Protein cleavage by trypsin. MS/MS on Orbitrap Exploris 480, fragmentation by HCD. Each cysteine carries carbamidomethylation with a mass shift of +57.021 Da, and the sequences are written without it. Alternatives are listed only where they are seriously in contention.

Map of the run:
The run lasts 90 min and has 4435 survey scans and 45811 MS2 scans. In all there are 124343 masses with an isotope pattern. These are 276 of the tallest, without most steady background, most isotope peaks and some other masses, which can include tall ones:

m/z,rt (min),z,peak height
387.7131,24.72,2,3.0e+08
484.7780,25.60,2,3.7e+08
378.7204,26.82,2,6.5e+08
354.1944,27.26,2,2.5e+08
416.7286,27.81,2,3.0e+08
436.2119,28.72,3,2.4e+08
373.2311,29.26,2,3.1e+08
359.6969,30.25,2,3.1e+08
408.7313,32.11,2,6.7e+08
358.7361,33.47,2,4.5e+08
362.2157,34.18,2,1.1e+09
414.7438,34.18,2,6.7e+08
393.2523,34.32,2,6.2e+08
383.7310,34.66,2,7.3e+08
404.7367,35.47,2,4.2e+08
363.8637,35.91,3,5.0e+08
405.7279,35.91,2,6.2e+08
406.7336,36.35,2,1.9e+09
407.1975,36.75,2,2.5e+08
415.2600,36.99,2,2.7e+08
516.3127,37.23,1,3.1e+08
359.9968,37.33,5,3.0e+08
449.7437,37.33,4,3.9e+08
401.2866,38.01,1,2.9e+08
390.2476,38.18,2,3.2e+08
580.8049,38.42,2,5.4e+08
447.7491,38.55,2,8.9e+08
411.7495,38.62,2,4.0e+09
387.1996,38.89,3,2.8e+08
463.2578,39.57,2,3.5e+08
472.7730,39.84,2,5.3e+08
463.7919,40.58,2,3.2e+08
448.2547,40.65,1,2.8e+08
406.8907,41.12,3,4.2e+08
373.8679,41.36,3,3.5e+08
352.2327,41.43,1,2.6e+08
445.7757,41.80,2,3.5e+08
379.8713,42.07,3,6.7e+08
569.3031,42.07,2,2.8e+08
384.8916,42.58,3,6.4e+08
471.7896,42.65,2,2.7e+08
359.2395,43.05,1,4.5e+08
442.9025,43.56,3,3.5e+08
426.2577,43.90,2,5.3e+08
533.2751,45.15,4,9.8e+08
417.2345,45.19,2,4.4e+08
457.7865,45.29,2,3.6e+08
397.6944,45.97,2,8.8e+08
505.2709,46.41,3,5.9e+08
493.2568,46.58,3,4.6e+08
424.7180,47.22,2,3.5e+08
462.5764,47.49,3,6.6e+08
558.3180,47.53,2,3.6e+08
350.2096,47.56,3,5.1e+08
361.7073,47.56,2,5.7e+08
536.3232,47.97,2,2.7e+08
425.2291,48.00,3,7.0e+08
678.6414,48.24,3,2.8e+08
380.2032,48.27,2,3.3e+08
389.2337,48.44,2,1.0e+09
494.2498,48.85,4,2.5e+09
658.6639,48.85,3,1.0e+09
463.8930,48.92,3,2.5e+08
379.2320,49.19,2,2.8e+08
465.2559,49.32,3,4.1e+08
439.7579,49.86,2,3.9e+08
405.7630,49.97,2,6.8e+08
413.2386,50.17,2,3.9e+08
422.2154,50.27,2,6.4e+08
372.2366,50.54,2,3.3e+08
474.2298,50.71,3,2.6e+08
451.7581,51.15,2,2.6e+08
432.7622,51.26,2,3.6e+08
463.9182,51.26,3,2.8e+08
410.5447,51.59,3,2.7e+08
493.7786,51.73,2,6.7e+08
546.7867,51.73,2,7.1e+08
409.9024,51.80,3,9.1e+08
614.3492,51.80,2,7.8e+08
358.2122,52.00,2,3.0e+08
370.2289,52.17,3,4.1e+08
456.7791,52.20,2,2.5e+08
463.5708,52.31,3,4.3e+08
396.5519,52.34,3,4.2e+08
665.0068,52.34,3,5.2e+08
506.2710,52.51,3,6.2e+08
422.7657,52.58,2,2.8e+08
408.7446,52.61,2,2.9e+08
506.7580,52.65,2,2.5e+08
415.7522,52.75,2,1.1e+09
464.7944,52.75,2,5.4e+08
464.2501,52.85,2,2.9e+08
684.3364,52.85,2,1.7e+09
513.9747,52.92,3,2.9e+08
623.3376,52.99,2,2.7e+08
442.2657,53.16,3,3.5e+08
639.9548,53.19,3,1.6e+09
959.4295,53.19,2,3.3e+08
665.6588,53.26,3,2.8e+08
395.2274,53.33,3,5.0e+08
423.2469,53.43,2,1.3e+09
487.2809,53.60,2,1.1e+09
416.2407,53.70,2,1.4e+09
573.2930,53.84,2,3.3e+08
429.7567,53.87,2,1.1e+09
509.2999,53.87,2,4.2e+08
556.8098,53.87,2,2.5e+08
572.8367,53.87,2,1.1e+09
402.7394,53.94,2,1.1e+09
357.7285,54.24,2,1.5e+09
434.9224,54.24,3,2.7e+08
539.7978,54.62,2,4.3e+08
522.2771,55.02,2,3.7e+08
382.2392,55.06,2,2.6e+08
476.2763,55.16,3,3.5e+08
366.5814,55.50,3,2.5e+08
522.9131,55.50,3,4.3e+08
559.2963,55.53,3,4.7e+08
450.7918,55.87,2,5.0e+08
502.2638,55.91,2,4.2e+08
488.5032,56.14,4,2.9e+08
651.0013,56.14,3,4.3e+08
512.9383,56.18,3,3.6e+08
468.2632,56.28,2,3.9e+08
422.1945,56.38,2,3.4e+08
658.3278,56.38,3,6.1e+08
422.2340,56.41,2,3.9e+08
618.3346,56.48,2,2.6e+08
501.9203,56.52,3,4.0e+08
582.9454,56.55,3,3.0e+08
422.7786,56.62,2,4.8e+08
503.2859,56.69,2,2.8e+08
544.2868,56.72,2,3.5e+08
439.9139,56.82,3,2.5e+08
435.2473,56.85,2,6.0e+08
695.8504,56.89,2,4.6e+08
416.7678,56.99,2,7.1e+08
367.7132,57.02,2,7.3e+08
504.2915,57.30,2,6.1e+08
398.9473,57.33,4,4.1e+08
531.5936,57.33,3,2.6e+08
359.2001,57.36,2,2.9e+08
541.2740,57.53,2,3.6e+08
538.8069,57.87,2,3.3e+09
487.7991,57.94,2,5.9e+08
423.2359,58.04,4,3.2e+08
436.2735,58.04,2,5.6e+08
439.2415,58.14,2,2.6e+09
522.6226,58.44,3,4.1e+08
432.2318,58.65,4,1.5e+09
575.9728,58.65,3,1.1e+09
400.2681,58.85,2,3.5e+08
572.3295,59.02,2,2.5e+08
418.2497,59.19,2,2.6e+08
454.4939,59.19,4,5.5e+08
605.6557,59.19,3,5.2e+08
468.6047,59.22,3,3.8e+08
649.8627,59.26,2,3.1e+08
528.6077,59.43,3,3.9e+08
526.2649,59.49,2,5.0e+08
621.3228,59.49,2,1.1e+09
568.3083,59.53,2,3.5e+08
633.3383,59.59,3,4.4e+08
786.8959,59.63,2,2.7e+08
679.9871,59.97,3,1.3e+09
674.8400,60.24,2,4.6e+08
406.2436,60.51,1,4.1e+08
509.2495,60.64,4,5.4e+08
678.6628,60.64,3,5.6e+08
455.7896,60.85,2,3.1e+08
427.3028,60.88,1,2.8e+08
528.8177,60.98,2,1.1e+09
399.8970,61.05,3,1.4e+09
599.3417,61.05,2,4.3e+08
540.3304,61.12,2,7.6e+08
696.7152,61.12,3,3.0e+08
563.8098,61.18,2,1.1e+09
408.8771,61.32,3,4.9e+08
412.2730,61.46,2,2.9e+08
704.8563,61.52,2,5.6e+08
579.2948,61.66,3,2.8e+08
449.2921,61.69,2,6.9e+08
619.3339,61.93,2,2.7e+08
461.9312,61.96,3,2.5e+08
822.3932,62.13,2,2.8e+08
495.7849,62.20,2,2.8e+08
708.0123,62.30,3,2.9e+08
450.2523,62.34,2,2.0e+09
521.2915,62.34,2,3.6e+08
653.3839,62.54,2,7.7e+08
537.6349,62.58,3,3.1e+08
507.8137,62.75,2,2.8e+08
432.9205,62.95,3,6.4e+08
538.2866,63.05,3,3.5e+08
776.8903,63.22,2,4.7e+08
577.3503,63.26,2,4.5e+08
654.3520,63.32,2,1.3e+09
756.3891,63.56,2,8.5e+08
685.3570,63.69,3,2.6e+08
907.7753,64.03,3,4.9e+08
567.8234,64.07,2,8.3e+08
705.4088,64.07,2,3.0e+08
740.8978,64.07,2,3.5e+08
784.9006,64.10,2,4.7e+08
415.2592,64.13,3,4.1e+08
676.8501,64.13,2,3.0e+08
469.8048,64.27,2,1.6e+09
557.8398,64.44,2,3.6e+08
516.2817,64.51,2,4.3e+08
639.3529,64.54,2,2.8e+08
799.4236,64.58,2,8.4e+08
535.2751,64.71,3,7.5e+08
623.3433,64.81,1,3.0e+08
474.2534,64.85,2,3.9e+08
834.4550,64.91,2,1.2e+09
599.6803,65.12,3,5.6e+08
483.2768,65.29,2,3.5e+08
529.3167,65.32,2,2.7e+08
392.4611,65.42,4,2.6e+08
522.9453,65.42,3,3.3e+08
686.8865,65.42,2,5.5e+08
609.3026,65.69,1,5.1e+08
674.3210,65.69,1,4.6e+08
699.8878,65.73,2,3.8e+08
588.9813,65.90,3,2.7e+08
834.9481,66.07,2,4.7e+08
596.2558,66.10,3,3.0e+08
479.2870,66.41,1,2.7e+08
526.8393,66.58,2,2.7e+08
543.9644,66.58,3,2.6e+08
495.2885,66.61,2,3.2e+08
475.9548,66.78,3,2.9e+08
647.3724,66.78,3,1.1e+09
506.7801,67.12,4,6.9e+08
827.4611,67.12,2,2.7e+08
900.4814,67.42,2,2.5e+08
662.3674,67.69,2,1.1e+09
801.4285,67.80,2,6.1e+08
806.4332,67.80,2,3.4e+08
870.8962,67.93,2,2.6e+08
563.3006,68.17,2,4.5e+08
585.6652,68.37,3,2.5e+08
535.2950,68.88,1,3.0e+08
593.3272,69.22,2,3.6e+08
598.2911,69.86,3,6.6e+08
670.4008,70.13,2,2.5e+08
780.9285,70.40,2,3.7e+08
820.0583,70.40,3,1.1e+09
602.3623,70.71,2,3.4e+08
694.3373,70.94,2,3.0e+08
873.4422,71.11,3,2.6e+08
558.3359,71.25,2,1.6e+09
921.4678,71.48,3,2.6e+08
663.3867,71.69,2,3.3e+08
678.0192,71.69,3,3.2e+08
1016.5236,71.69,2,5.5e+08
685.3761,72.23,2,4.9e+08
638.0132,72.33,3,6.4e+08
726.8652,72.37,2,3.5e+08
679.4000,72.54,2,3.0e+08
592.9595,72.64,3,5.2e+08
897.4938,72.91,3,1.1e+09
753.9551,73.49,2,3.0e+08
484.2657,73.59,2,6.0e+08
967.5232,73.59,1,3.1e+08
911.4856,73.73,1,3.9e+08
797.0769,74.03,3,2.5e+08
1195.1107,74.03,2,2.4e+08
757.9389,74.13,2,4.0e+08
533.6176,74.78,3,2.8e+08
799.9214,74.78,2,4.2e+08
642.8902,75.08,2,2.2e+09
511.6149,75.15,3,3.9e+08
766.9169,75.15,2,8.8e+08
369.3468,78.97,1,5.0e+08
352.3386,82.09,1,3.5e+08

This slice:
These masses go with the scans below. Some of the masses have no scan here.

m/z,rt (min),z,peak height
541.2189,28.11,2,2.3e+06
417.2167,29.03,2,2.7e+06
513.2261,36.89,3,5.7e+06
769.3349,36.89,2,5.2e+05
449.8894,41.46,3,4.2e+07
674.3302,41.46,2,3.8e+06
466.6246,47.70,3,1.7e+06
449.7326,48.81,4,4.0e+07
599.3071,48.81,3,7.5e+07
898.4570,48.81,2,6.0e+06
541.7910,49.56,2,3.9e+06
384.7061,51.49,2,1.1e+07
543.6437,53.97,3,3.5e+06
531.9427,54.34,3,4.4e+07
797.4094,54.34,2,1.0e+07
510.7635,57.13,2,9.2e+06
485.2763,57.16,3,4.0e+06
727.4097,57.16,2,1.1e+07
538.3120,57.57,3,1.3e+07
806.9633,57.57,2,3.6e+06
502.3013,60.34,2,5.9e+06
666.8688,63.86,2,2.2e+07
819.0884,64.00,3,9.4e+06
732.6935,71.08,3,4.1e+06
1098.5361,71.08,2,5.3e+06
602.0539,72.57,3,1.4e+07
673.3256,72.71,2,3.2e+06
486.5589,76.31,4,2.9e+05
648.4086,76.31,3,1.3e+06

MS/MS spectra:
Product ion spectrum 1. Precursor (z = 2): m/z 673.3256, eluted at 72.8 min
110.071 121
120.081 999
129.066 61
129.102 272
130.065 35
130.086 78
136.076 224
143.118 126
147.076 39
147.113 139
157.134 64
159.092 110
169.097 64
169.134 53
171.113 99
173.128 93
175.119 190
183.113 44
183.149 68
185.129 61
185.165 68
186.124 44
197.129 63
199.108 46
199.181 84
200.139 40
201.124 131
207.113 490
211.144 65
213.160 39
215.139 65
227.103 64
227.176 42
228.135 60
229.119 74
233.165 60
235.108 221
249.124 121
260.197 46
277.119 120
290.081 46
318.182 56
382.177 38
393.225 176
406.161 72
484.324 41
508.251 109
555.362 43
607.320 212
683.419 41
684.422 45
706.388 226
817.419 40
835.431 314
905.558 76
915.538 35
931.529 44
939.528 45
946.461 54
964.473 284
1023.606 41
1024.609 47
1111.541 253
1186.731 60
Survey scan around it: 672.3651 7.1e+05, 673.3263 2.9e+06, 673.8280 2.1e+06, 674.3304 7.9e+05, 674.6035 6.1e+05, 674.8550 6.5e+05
Labelled peaks:
mz,ion
175.119,y1
393.225,y3
508.251,y4
607.320,y5
706.388,y6
835.431,y7
964.473,y8
1111.541,y9
235.108,b2
382.177,b3
817.419,y7-H2O
946.461,y8-H2O
207.113,a2
201.124,int EV-CO
229.119,int EV
249.124,int FE-CO
277.119,int FE
406.161,int FEE
120.081,imm. F
Proposed peptide: SFFEEVVDFAR
Confidence: confident, 99%

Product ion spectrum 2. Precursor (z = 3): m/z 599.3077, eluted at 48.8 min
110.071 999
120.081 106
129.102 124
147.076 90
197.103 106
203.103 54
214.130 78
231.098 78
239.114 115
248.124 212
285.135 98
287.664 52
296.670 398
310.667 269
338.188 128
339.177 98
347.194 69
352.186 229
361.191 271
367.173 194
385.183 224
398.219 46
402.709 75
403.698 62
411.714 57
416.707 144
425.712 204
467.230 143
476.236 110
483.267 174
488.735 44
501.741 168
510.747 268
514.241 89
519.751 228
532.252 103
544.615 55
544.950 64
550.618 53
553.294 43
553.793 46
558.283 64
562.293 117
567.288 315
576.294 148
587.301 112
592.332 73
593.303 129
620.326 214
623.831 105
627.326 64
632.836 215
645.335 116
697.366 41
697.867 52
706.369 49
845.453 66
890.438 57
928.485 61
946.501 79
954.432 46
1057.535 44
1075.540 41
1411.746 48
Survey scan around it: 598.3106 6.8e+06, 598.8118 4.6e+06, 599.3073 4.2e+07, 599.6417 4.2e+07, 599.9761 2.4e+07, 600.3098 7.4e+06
Labelled peaks:
mz,ion
147.076,y1
248.124,y2
385.183,y3
532.252,y4
645.335,y5
845.453,y7
946.501,y8
1075.540,y9
214.130,b2
483.267,b5
620.326,b6
310.667,b6++
361.191,b7++
425.712,b8++
476.236,b9++
519.751,b10++
576.294,b11++
632.836,b12++
706.369,b13++
231.098,y2-NH3
367.173,y3-H2O
514.241,y4-H2O
627.326,y5-H2O
928.485,y8-H2O
1057.535,y9-H2O
197.103,b2-NH3
352.186,b7-H2O++
416.707,b8-H2O++
467.230,b9-H2O++
510.747,b10-H2O++
567.288,b11-H2O++
623.831,b12-H2O++
697.366,b13-H2O++
592.332,a6
593.303,parent-H2O+++
239.114,int TH
285.135,int FH
398.219,int LFH
110.071,imm. H
120.081,imm. F
697.867,b13-H2O++ iso1
Proposed peptide: GRPATHTETSILFHTQ
Confidence: confident, 99%

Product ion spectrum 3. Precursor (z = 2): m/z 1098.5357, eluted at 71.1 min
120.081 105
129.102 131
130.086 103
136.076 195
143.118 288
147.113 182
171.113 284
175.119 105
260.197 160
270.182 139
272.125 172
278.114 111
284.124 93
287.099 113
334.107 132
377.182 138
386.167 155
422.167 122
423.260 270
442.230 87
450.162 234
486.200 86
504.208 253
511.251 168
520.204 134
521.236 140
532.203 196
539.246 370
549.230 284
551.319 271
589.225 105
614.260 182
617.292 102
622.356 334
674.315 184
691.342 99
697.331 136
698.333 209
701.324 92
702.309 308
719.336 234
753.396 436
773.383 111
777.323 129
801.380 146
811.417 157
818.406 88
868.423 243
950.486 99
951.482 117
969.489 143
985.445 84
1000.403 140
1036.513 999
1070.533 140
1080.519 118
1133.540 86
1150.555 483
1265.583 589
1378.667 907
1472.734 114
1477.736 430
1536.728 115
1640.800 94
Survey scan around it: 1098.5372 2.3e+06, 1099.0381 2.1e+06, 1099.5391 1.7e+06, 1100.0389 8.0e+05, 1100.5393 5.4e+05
Labelled peaks:
mz,ion
147.113,y1
260.197,y2
423.260,y3
551.319,y4
622.356,y5
753.396,y6
868.423,y7
1036.513,y9
1150.555,y10
1265.583,y11
1378.667,y12
1477.736,y13
1640.800,y14
171.113,b2
270.182,b3
442.230,b5
719.336,b7
818.406,b8
129.102,y1-H2O
130.086,y1-NH3
1133.540,y10-NH3
539.246,b6-NH3
701.324,b7-H2O
702.309,b7-NH3
801.380,b8-NH3
143.118,a2
691.342,a7
272.125,int VGD
278.114,int NY
284.124,int PAD
287.099,int GDN
377.182,int NYV
386.167,int VGDN
450.162,int GDNY
486.200,int PADMA
614.260,int PADMAQ
136.076,imm. Y
Proposed peptide: GIVGDNYVLDNPADMAQYLK
Confidence: confident, 99%

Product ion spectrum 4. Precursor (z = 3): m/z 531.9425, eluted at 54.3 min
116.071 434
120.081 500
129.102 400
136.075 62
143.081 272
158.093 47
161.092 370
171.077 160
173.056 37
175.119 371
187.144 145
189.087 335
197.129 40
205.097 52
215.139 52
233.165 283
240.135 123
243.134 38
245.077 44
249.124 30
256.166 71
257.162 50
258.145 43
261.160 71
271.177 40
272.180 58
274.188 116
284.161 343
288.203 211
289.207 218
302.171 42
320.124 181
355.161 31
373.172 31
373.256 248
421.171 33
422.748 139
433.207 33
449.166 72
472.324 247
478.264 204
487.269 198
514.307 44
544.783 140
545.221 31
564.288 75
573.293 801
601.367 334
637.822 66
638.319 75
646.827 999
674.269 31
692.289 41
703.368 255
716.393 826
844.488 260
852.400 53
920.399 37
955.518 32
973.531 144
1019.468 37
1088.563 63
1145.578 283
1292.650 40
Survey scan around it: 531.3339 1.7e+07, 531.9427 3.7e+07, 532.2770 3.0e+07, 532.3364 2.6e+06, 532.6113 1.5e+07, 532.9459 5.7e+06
Labelled peaks:
mz,ion
175.119,y1
274.188,y2
373.256,y3
472.324,y4
601.367,y5
716.393,y6
844.488,y7
422.748,y7++
973.531,y8
487.269,y8++
1088.563,y9
544.783,y9++
1145.578,y10
573.293,y10++
1292.650,y11
646.827,y11++
703.368,y12++
189.087,b2
302.171,b3
158.093,y1-NH3
257.162,y2-NH3
955.518,y8-H2O
478.264,y8-H2O++
564.288,y10-H2O++
637.822,y11-H2O++
638.319,y11-NH3++
171.077,b2-H2O
284.161,b3-H2O
161.092,a2
173.056,int GD
187.144,int TL-CO
197.129,int TL-H2O
205.097,int FG
215.139,int TL
233.165,int LF-CO
240.135,int EK-H2O
245.077,int DE
258.145,int EK
261.160,int LF
320.124,int FGD
355.161,int DEK-H2O
373.172,int DEK
433.207,int LFGD
449.166,int FGDE
120.081,imm. F
Proposed peptide: STLFGDEKDEVVVR
Confidence: confident, 99%

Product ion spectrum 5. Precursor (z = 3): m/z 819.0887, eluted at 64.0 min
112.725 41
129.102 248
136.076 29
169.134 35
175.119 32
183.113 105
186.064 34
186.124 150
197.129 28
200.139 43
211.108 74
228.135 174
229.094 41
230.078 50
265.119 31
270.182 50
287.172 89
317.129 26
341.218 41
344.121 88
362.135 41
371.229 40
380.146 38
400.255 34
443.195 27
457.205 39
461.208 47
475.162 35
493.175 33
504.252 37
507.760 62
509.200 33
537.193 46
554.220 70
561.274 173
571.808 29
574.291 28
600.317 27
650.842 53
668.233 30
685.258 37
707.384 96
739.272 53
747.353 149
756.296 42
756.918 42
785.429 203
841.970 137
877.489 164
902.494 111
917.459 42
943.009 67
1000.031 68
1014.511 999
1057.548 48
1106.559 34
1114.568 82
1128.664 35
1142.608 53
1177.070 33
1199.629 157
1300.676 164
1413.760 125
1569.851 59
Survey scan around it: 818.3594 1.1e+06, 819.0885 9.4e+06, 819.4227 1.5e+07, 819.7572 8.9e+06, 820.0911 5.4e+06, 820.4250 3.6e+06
Labelled peaks:
mz,ion
175.119,y1
504.252,y5
561.274,y6
747.353,y7
917.459,y9
1014.511,y10
507.760,y10++
1142.608,y11
571.808,y11++
1199.629,y12
600.317,y12++
1300.676,y13
650.842,y13++
1413.760,y14
707.384,y14++
756.918,y15++
1569.851,y16
785.429,y16++
841.970,y17++
877.489,y18++
943.009,y19++
1000.031,y20++
1057.548,y21++
1114.568,y22++
228.135,b2
457.205,b4
211.108,b2-NH3
554.220,b5-NH3
685.258,b6-NH3
756.296,b7-NH3
200.139,a2
169.134,int PV-CO
186.124,int GK
197.129,int PV
229.094,int NN
230.078,int ND
270.182,int LGV
287.172,int TGK
317.129,int NMA
341.218,int ALGV
344.121,int NND
371.229,int GVLT
400.255,int LTGK
475.162,int NDNM
Proposed peptide: LNNDNMALGVLTGKPVAWGGSQGR
Confidence: confident, 99%

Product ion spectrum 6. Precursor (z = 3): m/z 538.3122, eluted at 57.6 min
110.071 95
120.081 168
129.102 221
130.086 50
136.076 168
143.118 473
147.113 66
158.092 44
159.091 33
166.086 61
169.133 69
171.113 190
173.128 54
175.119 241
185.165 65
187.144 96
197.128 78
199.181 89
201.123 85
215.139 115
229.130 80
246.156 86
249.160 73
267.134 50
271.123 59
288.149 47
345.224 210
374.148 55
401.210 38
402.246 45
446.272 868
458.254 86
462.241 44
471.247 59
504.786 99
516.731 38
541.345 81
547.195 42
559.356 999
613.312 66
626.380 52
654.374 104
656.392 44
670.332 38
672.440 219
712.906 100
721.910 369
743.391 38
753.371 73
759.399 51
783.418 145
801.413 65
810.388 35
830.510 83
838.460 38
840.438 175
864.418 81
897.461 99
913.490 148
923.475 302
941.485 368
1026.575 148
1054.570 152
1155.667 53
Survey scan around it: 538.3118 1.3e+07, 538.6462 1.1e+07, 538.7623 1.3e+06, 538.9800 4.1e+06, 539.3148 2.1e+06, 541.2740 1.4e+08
Labelled peaks:
mz,ion
175.119,y1
246.156,y2
345.224,y3
446.272,y4
559.356,y5
672.440,y6
830.510,y8
1155.667,y11
656.392,y12++
721.910,y13++
171.113,b2
458.254,b4
654.374,b6
783.418,b7
840.438,b8
941.485,b9
471.247,b9++
1054.570,b10
158.092,y1-NH3
229.130,y2-NH3
541.345,y5-H2O
712.906,y13-H2O++
923.475,b9-H2O
462.241,b9-H2O++
143.118,a2
626.380,a6
913.490,a9
1026.575,a10
169.133,int PV-CO
173.128,int TV-CO
187.144,int TI-CO
197.128,int PV
201.123,int TV
215.139,int TI
288.149,int MR
Proposed peptide: AVMRPVEGTILTVAR
Confidence: confident, 99%

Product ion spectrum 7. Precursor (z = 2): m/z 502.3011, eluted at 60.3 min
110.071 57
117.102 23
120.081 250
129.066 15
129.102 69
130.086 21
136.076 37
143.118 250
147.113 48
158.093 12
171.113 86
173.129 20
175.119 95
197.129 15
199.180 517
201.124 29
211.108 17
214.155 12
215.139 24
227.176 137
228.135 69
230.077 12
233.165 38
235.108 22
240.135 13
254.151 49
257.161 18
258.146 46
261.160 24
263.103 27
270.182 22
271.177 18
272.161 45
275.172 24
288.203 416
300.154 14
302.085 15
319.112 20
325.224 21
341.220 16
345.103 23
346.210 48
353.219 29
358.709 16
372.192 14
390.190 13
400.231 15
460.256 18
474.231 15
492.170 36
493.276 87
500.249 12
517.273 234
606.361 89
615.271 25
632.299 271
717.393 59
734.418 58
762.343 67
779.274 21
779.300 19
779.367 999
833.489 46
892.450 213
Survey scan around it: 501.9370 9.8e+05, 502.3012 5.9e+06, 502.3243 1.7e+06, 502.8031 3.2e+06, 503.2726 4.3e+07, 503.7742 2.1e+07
Labelled peaks:
mz,ion
147.113,y1
275.172,y2
346.210,y3
493.276,y4
606.361,y5
734.418,y6
833.489,y7
171.113,b2
270.182,b3
129.102,y1-H2O
130.086,y1-NH3
257.161,y2-H2O
258.146,y2-NH3
717.393,y6-NH3
143.118,a2
341.220,int IVQ
460.256,int QIFA
120.081,imm. F
Proposed peptide: GIVQIFAQK
Confidence: confident, 99%

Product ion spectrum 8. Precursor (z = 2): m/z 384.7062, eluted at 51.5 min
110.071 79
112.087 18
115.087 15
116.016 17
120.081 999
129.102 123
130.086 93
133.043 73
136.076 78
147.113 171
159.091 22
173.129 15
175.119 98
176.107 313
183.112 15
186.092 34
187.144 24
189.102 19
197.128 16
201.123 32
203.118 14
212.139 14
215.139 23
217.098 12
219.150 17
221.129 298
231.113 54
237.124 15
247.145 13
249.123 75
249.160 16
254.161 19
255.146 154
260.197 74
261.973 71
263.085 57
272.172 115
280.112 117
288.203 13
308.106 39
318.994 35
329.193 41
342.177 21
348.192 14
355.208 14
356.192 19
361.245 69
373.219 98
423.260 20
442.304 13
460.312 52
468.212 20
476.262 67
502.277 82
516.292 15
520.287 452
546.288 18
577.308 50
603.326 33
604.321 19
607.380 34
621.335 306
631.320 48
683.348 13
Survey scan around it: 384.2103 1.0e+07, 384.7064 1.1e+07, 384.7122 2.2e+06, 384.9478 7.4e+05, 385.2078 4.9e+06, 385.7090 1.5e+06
Labelled peaks: -
Proposed peptide: unidentified

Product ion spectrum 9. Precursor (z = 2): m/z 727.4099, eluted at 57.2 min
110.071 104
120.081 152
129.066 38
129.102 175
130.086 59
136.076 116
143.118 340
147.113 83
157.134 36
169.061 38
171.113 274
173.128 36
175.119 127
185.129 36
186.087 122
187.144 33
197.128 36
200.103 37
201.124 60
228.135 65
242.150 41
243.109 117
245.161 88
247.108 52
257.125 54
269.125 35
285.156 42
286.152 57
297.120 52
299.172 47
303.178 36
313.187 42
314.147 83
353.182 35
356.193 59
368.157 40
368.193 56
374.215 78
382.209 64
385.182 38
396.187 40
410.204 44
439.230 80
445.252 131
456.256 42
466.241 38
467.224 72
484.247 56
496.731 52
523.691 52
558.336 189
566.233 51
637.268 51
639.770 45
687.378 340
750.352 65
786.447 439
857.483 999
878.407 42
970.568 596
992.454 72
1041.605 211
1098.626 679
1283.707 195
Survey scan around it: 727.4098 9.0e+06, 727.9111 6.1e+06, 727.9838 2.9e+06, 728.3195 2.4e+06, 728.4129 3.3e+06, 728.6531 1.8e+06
Labelled peaks:
mz,ion
175.119,y1
303.178,y2
374.215,y3
445.252,y4
558.336,y5
687.378,y6
786.447,y7
857.483,y8
970.568,y9
1041.605,y10
1098.626,y11
1283.707,y13
171.113,b2
228.135,b3
356.193,b4
484.247,b6
286.152,y2-NH3
396.187,b5-NH3
466.241,b6-H2O
467.224,b6-NH3
143.118,a2
456.256,a6
129.066,int GA
157.134,int AI-CO
185.129,int AI
186.087,int GQ
200.103,int AQ
242.150,int GAI
243.109,int GQG
257.125,int QGA
285.156,int VGQ
313.187,int GAIA
314.147,int GQGA
Proposed peptide: AVGQGAIAVEIAAQR
Confidence: confident, 99%

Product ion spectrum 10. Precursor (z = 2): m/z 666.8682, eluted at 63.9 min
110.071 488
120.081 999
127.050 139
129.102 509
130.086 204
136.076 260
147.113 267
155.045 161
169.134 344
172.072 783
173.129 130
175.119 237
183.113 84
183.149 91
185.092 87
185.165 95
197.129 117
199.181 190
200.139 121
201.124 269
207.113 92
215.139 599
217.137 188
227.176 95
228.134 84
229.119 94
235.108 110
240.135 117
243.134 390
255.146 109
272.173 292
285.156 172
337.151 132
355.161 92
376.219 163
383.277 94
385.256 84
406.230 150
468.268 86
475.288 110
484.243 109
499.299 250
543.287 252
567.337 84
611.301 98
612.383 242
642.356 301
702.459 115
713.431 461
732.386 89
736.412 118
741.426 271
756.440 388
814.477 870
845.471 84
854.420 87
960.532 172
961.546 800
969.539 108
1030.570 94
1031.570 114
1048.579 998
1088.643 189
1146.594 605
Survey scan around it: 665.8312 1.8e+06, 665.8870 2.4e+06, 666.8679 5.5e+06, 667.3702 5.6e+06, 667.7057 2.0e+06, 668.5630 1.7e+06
Labelled peaks:
mz,ion
175.119,y1
272.173,y2
385.256,y3
499.299,y4
612.383,y5
713.431,y6
814.477,y7
961.546,y8
1048.579,y9
172.072,b2
285.156,b3
255.146,y2-NH3
1030.570,y9-H2O
155.045,b2-NH3
355.161,b4-NH3
173.129,int LS-CO
183.113,int LS-H2O
197.129,int TI-H2O
200.139,int NL-CO
201.124,int LS
207.113,int SF-CO
215.139,int TI
228.134,int NL
235.108,int SF
120.081,imm. F
1031.570,y9-H2O iso1
Proposed peptide: GNLSFTTINLPR
Confidence: confident, 99%

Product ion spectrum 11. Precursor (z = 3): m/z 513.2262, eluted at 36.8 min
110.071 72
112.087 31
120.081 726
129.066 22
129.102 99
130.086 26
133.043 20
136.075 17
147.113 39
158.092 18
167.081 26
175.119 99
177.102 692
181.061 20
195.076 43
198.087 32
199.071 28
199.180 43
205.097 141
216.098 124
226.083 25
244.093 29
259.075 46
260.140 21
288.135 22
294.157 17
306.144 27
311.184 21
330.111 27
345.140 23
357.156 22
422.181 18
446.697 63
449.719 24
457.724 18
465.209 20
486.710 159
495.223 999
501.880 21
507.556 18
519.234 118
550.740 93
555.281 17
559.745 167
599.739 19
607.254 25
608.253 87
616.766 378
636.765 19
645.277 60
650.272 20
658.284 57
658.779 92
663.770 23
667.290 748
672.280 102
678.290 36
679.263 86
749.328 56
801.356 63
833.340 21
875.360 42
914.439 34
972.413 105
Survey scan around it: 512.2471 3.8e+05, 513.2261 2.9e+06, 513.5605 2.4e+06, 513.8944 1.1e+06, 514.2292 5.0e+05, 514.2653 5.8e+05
Labelled peaks:
mz,ion
175.119,y1
422.181,y3
519.234,y4
679.263,y5
446.697,y7++
495.223,y8++
559.745,y9++
616.766,y10++
667.290,y11++
205.097,b2
306.144,b3
158.092,y1-NH3
875.360,y7-NH3
972.413,y8-NH3
486.710,y8-NH3++
550.740,y9-H2O++
608.253,y10-NH3++
658.284,y11-H2O++
658.779,y11-NH3++
288.135,b3-H2O
177.102,a2
507.556,parent-NH3+++
198.087,int TN-H2O
216.098,int TN
226.083,int NE-H2O
244.093,int NE
311.184,int PGR
345.140,int TNE
112.087,imm. R-NH3
120.081,imm. F
133.043,imm. C(cam)
Proposed peptide: GFTNEPGRCPSCR
Confidence: confident, 99%

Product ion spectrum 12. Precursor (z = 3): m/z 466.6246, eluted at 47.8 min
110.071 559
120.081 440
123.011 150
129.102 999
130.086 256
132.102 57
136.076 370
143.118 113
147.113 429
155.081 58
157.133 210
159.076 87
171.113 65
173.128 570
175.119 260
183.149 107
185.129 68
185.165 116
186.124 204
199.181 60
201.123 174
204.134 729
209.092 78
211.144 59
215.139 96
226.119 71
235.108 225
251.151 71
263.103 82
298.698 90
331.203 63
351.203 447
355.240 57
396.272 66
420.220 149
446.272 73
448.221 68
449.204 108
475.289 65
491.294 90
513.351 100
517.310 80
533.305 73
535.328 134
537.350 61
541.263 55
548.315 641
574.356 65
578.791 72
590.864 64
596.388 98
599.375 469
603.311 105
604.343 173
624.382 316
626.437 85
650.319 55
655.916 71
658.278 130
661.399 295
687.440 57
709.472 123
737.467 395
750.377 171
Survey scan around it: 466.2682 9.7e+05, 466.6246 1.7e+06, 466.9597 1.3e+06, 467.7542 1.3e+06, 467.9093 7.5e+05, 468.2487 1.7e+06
Labelled peaks:
mz,ion
147.113,y1
491.294,y4
548.315,y5
661.399,y6
331.203,y6++
599.375,y11++
655.916,y12++
201.123,b2
624.382,b6
737.467,b7
129.102,y1-H2O
130.086,y1-NH3
590.864,y11-NH3++
173.128,a2
596.388,a6
709.472,a7
Proposed peptide: SLGRPILLGTSRK
Confidence: confident, 99%

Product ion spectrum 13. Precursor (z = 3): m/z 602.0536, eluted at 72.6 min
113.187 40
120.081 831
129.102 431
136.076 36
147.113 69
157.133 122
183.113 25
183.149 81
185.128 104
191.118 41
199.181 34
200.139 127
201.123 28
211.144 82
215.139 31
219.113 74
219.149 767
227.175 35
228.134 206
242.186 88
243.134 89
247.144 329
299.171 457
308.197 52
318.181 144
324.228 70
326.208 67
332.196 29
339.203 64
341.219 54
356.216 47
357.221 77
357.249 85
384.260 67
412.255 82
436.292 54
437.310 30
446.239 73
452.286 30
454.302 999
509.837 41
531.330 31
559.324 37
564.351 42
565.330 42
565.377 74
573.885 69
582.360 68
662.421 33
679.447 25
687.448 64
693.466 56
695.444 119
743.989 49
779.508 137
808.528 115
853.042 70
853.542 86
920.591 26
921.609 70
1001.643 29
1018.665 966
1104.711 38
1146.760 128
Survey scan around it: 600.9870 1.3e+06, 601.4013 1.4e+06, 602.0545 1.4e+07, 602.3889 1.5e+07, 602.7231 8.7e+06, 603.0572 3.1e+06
Labelled peaks:
mz,ion
147.113,y1
357.249,y3
454.302,y4
582.360,y5
695.444,y6
808.528,y7
921.609,y8
1018.665,y9
509.837,y9++
1146.760,y10
573.885,y10++
687.448,y12++
743.989,y13++
779.508,y14++
853.042,y15++
247.144,b2
318.181,b3
129.102,y1-H2O
242.186,y2-H2O
436.292,y4-H2O
565.330,y5-NH3
1001.643,y9-NH3
219.149,a2
157.133,int AI-CO
183.149,int PL-CO
185.128,int AI
191.118,int FA-CO
199.181,int LL-CO
200.139,int IN-CO
211.144,int PL
219.113,int FA
227.175,int LL
228.134,int IN
299.171,int AIN
308.197,int PPI
324.228,int PLL
332.196,int FAI
339.203,int LQP
341.219,int INL
412.255,int AINL
437.310,int PLLL
446.239,int FAIN
452.286,int LLQP
662.421,int PLLLQP
120.081,imm. F
853.542,y15++ iso1
Proposed peptide: VFAINLKPLLLQPPIK
Confidence: confident, 99%

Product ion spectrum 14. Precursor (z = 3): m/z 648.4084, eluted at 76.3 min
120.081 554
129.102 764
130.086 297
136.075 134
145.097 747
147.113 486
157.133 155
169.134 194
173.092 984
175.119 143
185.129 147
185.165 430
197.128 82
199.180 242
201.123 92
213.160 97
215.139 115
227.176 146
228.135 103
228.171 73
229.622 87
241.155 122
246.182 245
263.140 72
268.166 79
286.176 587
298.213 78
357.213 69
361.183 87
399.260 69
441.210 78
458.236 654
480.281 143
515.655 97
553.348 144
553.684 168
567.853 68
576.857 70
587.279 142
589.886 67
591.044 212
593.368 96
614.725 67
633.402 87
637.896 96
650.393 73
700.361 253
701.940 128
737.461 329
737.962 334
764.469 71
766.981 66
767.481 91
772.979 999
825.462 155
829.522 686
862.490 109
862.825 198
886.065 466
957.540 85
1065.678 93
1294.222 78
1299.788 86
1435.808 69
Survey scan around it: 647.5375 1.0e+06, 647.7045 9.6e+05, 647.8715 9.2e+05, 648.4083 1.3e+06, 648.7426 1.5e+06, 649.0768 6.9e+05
Labelled peaks:
mz,ion
147.113,y1
246.182,y2
197.128,y3++
480.281,y4
593.368,y5
637.896,y11++
701.940,y12++
737.461,y13++
772.979,y14++
829.522,y15++
553.348,y15+++
886.065,y16++
591.044,y16+++
614.725,y17+++
173.092,b2
286.176,b3
399.260,b4
129.102,y1-H2O
130.086,y1-NH3
228.171,y2-H2O
764.469,y14-NH3++
268.166,b3-H2O
766.981,b15-H2O++
145.097,a2
157.133,int AL-CO
185.129,int AL
185.165,int IV-CO
199.180,int LL-CO
201.123,int LS
213.160,int IV
227.176,int LL
298.213,int ALL
120.081,imm. F
553.684,y15+++ iso1
737.962,y13++ iso1
767.481,b15-H2O++ iso1
Proposed peptide: TALLAAKIVREAILSFVK
Confidence: confident, 99%

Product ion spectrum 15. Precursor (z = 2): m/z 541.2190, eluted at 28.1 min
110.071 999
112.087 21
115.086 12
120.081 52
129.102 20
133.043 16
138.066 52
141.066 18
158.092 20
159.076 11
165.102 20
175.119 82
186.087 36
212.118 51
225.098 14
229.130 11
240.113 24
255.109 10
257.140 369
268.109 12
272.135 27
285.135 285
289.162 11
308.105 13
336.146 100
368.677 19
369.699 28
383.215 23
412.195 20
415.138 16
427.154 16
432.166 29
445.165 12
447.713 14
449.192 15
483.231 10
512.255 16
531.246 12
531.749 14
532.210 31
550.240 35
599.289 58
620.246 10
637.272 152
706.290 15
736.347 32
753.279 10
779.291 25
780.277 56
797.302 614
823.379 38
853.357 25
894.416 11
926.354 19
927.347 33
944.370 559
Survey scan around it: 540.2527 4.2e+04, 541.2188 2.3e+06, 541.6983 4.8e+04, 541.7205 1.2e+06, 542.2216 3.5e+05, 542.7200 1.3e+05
Labelled peaks:
mz,ion
175.119,y1
289.162,y2
449.192,y3
550.240,y4
637.272,y5
797.302,y6
944.370,y7
285.135,b2
445.165,b3
158.092,y1-NH3
272.135,y2-NH3
432.166,y3-NH3
620.246,y5-NH3
779.291,y6-H2O
780.277,y6-NH3
926.354,y7-H2O
927.347,y7-NH3
427.154,b3-H2O
257.140,a2
532.210,parent-H2O++
308.105,int FC
110.071,imm. H
112.087,imm. R-NH3
120.081,imm. F
133.043,imm. C(cam)
Proposed peptide: HFCSTCNR
Confidence: confident, 99%

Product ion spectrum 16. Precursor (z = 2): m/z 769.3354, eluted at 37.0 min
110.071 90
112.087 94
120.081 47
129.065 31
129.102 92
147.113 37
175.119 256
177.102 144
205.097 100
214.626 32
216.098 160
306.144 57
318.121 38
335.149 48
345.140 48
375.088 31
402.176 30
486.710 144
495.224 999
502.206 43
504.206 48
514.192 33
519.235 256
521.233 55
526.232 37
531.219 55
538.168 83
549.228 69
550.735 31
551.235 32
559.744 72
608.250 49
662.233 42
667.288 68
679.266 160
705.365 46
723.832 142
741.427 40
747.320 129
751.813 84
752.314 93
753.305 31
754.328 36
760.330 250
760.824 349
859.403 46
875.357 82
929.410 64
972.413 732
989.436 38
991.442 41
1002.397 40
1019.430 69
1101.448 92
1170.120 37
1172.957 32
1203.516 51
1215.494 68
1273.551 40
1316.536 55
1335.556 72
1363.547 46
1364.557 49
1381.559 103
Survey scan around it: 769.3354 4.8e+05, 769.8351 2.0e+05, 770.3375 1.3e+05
Same neutral mass as scan 11, at another charge and at about the same time. Shared peaks include that scan's b2, b3, y1, y4, y5, y8++, y9++ and y11++.
Labelled peaks:
mz,ion
175.119,y1
335.149,y2
519.235,y4
679.266,y5
989.436,y8
495.224,y8++
559.744,y9++
667.288,y11++
205.097,b2
306.144,b3
549.228,b5
859.403,b8
1019.430,b9
1203.516,b11
1363.547,b12
318.121,y2-NH3
502.206,y4-NH3
662.233,y5-NH3
875.357,y7-NH3
972.413,y8-NH3
486.710,y8-NH3++
1101.448,y9-NH3
550.735,y9-H2O++
551.235,y9-NH3++
1215.494,y10-NH3
608.250,y10-NH3++
1316.536,y11-NH3
402.176,b4-H2O
531.219,b5-H2O
1002.397,b9-NH3
177.102,a2
521.233,a5
991.442,a9
1335.556,a12
760.330,parent-H2O++
760.824,parent-NH3++
216.098,int TN
345.140,int TNE
112.087,imm. R-NH3
120.081,imm. F
1364.557,b12 iso1
Proposed peptide: GFTNEPGRCPSCR
Confidence: confident, 99%

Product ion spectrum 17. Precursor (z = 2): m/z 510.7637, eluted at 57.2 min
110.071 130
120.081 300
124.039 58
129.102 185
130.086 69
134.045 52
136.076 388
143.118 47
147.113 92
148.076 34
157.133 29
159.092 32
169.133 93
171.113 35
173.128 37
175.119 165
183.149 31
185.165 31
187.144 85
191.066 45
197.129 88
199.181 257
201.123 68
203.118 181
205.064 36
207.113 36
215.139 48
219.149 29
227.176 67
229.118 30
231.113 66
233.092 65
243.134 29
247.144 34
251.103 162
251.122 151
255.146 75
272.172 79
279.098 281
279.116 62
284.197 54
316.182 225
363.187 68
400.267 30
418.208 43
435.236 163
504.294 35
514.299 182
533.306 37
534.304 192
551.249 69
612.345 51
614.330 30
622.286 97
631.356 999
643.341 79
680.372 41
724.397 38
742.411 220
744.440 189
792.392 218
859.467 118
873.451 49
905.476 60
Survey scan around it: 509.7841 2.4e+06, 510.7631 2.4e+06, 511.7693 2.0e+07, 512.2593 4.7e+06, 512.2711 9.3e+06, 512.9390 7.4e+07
Labelled peaks:
mz,ion
175.119,y1
514.299,y4
643.341,y5
742.411,y6
873.451,y7
279.116,b2
724.397,y6-H2O
251.122,a2
120.081,imm. F
Proposed peptide: FMVEPLER
Confidence: confident, 99%

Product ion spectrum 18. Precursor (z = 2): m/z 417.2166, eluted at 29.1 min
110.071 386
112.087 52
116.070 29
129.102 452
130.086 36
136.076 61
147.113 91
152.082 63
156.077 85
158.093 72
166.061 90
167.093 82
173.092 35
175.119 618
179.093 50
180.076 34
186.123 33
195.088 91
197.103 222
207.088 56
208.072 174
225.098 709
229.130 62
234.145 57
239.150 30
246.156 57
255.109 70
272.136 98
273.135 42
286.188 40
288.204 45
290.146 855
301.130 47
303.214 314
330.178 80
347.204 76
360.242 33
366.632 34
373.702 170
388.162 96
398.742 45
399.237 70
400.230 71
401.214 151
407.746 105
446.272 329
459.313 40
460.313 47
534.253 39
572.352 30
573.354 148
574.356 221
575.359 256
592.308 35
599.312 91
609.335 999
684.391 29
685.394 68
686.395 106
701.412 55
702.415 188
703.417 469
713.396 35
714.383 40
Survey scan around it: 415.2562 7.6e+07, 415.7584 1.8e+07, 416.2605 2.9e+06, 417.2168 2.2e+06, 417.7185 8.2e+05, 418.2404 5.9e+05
Labelled peaks:
mz,ion
175.119,y1
246.156,y2
347.204,y3
446.272,y4
609.335,y5
373.702,y6++
225.098,b2
388.162,b3
158.093,y1-NH3
229.130,y2-NH3
330.178,y3-NH3
592.308,y5-NH3
207.088,b2-H2O
197.103,a2
173.092,int TA
273.135,int HY-CO
301.130,int HY
110.071,imm. H
112.087,imm. R-NH3
136.076,imm. Y
Proposed peptide: SHYVTAR
Confidence: confident, 99%

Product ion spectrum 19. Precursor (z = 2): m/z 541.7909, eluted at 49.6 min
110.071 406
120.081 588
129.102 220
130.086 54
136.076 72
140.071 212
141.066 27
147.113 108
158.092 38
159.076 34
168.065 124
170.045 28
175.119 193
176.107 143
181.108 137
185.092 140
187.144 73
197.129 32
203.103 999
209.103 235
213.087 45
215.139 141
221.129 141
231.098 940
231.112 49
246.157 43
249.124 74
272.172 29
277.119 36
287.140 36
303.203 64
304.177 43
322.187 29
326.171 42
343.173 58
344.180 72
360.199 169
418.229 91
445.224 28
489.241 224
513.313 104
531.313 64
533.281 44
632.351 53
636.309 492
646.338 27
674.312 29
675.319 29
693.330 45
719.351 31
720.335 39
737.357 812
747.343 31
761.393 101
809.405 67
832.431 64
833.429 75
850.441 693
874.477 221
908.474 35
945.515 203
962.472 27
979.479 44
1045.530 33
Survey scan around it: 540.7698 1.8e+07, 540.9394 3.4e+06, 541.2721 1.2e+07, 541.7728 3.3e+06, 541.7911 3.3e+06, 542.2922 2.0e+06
Labelled peaks:
mz,ion
175.119,y1
533.281,y4
632.351,y5
761.393,y6
874.477,y7
945.515,y8
209.103,b2
322.187,b3
158.092,y1-NH3
445.224,y3-NH3
304.177,b3-H2O
181.108,a2
110.071,imm. H
Proposed peptide: HAIEVAWTR
Confidence: confident, 99%
Likely co-fragmented peptide: TELTFENAR [z=2] - b2 231.098, y2 246.157, b3 344.180, y3 360.199, y4 489.241, y5 636.309, y6 737.357, y7 850.441, y8 979.479

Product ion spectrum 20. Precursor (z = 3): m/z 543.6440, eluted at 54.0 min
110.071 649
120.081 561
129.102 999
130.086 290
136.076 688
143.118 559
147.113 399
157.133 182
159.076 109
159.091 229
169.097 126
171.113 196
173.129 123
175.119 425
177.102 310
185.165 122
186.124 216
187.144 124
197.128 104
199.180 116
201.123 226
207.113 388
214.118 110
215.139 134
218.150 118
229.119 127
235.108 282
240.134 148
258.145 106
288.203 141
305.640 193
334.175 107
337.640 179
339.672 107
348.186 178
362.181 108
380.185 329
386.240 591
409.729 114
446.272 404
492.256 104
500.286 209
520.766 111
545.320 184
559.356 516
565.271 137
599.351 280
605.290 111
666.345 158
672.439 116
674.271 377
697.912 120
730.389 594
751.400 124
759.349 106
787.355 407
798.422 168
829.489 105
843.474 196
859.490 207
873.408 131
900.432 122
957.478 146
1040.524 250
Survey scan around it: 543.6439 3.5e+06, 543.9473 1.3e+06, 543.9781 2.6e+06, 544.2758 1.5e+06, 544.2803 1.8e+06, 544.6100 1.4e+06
Against scan 6, this peptide measures about 16.00 Da heavier. The peaks in common include that scan's b2, y1, y4, y5 and y6. Shifted by that mass: scan 6's b9 to 957.478.
Labelled peaks:
mz,ion
175.119,y1
446.272,y4
559.356,y5
672.439,y6
171.113,b2
957.478,b9
143.118,a2
Proposed peptide: AVM[Oxidation]RPVEGTILTVAR
Confidence: fairly confident, 90%

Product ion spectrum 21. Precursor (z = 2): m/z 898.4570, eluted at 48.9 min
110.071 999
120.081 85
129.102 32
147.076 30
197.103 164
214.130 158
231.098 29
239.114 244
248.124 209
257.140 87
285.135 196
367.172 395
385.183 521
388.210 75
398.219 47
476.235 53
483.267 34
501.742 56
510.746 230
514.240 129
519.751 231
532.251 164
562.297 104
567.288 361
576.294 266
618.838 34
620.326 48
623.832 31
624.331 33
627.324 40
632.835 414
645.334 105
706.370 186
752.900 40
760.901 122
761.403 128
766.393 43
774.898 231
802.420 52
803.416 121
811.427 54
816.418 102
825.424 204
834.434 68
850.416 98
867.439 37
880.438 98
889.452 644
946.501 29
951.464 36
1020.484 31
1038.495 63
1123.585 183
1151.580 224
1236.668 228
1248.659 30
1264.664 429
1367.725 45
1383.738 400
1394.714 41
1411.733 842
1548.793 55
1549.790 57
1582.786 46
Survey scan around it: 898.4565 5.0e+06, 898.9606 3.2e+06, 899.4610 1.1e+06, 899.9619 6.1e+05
Same neutral mass as scan 2, in a different charge state and at about the same time. Shared peaks include that scan's b12++, b13++, y1, y2, y3, y4, y5 and y8.
Labelled peaks:
mz,ion
147.076,y1
248.124,y2
385.183,y3
532.251,y4
645.334,y5
946.501,y8
1582.786,y14
214.130,b2
483.267,b5
620.326,b6
850.416,b8
951.464,b9
476.235,b9++
1038.495,b10
519.751,b10++
1151.580,b11
576.294,b11++
1264.664,b12
632.835,b12++
1411.733,b13
706.370,b13++
1548.793,b14
774.898,b14++
825.424,b15++
231.098,y2-NH3
367.172,y3-H2O
514.240,y4-H2O
627.324,y5-H2O
197.103,b2-NH3
1020.484,b10-H2O
510.746,b10-H2O++
567.288,b11-H2O++
623.832,b12-H2O++
1394.714,b13-NH3
766.393,b14-NH3++
816.418,b15-H2O++
1123.585,a11
1236.668,a12
1383.738,a13
889.452,parent-H2O++
239.114,int TH
257.140,int FH-CO
285.135,int FH
398.219,int LFH
110.071,imm. H
120.081,imm. F
624.331,b12-H2O++ iso1
1549.790,b14 iso1
Proposed peptide: GRPATHTETSILFHTQ
Confidence: confident, 99%

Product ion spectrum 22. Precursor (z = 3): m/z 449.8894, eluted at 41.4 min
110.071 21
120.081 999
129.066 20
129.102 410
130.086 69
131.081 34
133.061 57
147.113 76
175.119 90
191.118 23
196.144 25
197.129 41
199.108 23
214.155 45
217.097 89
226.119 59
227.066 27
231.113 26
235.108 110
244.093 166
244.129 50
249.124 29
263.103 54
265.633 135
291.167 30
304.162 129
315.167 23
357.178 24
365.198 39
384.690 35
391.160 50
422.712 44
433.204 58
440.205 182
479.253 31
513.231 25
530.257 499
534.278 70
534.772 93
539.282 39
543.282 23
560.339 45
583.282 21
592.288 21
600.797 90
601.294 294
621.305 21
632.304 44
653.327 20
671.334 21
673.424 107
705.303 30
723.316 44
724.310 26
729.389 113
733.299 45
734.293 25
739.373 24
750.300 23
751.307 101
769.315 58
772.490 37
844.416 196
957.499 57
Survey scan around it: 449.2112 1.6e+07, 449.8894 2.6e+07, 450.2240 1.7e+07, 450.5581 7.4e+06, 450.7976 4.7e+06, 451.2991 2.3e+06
Labelled peaks:
mz,ion
175.119,y1
304.162,y2
433.204,y3
530.257,y4
265.633,y4++
601.294,y5
729.389,y6
365.198,y6++
844.416,y7
422.712,y7++
957.499,y8
479.253,y8++
543.282,y9++
600.797,y10++
263.103,b2
391.160,b3
513.231,y4-NH3
583.282,y5-H2O
534.278,y9-H2O++
534.772,y9-NH3++
592.288,y10-NH3++
235.108,a2
244.093,int DQ
244.129,int DK
315.167,int DKA
357.178,int DQI
120.081,imm. F
Proposed peptide: FDQIDKAPEER
Confidence: confident, 99%

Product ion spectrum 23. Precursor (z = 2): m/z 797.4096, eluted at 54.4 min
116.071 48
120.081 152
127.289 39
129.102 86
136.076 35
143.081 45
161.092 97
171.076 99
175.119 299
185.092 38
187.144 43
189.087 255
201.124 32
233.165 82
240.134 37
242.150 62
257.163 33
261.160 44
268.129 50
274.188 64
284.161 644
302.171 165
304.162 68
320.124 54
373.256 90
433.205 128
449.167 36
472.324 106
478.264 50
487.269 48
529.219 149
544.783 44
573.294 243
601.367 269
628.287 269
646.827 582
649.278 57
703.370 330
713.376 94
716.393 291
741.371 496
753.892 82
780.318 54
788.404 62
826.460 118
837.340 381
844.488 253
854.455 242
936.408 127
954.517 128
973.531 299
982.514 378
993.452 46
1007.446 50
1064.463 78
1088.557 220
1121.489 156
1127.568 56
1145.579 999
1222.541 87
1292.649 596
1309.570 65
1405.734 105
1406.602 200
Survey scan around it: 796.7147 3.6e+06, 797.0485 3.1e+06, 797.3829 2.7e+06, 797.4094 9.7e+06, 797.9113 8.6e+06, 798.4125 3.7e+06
Same neutral mass as scan 4, in a different charge state and at about the same time. Recurring here: scan 4's y8++, y9, y9++, y10, y10++, y11, y11++ and y12++.
Labelled peaks:
mz,ion
175.119,y1
274.188,y2
373.256,y3
472.324,y4
601.367,y5
716.393,y6
844.488,y7
973.531,y8
487.269,y8++
1088.557,y9
544.783,y9++
1145.579,y10
573.294,y10++
1292.649,y11
646.827,y11++
1405.734,y12
703.370,y12++
753.892,y13++
189.087,b2
302.171,b3
993.452,b9
257.163,y2-NH3
478.264,y8-H2O++
1127.568,y10-H2O
171.076,b2-H2O
284.161,b3-H2O
161.092,a2
788.404,parent-H2O++
233.165,int LF-CO
261.160,int LF
320.124,int FGD
449.167,int FGDE
120.081,imm. F
Proposed peptide: STLFGDEKDEVVVR
Confidence: confident, 99%
Likely co-fragmented peptide: RCPDVIIQPSTGGAVGMTDEER [z=3] - y2 304.162, y3 433.205, b4 529.219, b5 628.287, y5 649.278, b6 741.371, y6 780.318, y7 837.340, b7 854.455, y8 936.408, b8 982.514, y9 1007.446, y10 1064.463, y11 1121.489, y12 1222.541, y13 1309.570

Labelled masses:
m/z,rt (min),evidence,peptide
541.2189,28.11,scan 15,HFCSTCNR
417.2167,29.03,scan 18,SHYVTAR
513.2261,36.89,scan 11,GFTNEPGRCPSCR
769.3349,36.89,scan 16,GFTNEPGRCPSCR
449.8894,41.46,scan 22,FDQIDKAPEER
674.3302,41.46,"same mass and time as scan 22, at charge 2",FDQIDKAPEER
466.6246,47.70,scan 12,SLGRPILLGTSRK
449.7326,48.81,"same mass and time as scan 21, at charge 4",GRPATHTETSILFHTQ
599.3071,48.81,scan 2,GRPATHTETSILFHTQ
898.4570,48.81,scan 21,GRPATHTETSILFHTQ
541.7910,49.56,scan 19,HAIEVAWTR
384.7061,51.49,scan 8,no label
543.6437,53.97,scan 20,AVM[Oxidation]RPVEGTILTVAR
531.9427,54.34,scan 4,STLFGDEKDEVVVR
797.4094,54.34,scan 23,STLFGDEKDEVVVR
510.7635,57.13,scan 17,FMVEPLER
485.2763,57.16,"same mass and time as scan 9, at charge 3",AVGQGAIAVEIAAQR
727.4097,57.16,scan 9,AVGQGAIAVEIAAQR
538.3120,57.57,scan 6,AVMRPVEGTILTVAR
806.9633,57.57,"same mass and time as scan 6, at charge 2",AVMRPVEGTILTVAR
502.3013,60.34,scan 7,GIVQIFAQK
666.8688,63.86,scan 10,GNLSFTTINLPR
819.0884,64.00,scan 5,LNNDNMALGVLTGKPVAWGGSQGR
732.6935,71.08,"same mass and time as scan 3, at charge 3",GIVGDNYVLDNPADMAQYLK
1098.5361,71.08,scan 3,GIVGDNYVLDNPADMAQYLK
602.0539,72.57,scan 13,VFAINLKPLLLQPPIK
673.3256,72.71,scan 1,SFFEEVVDFAR
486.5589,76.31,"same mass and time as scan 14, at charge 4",TALLAAKIVREAILSFVK
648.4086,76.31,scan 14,TALLAAKIVREAILSFVK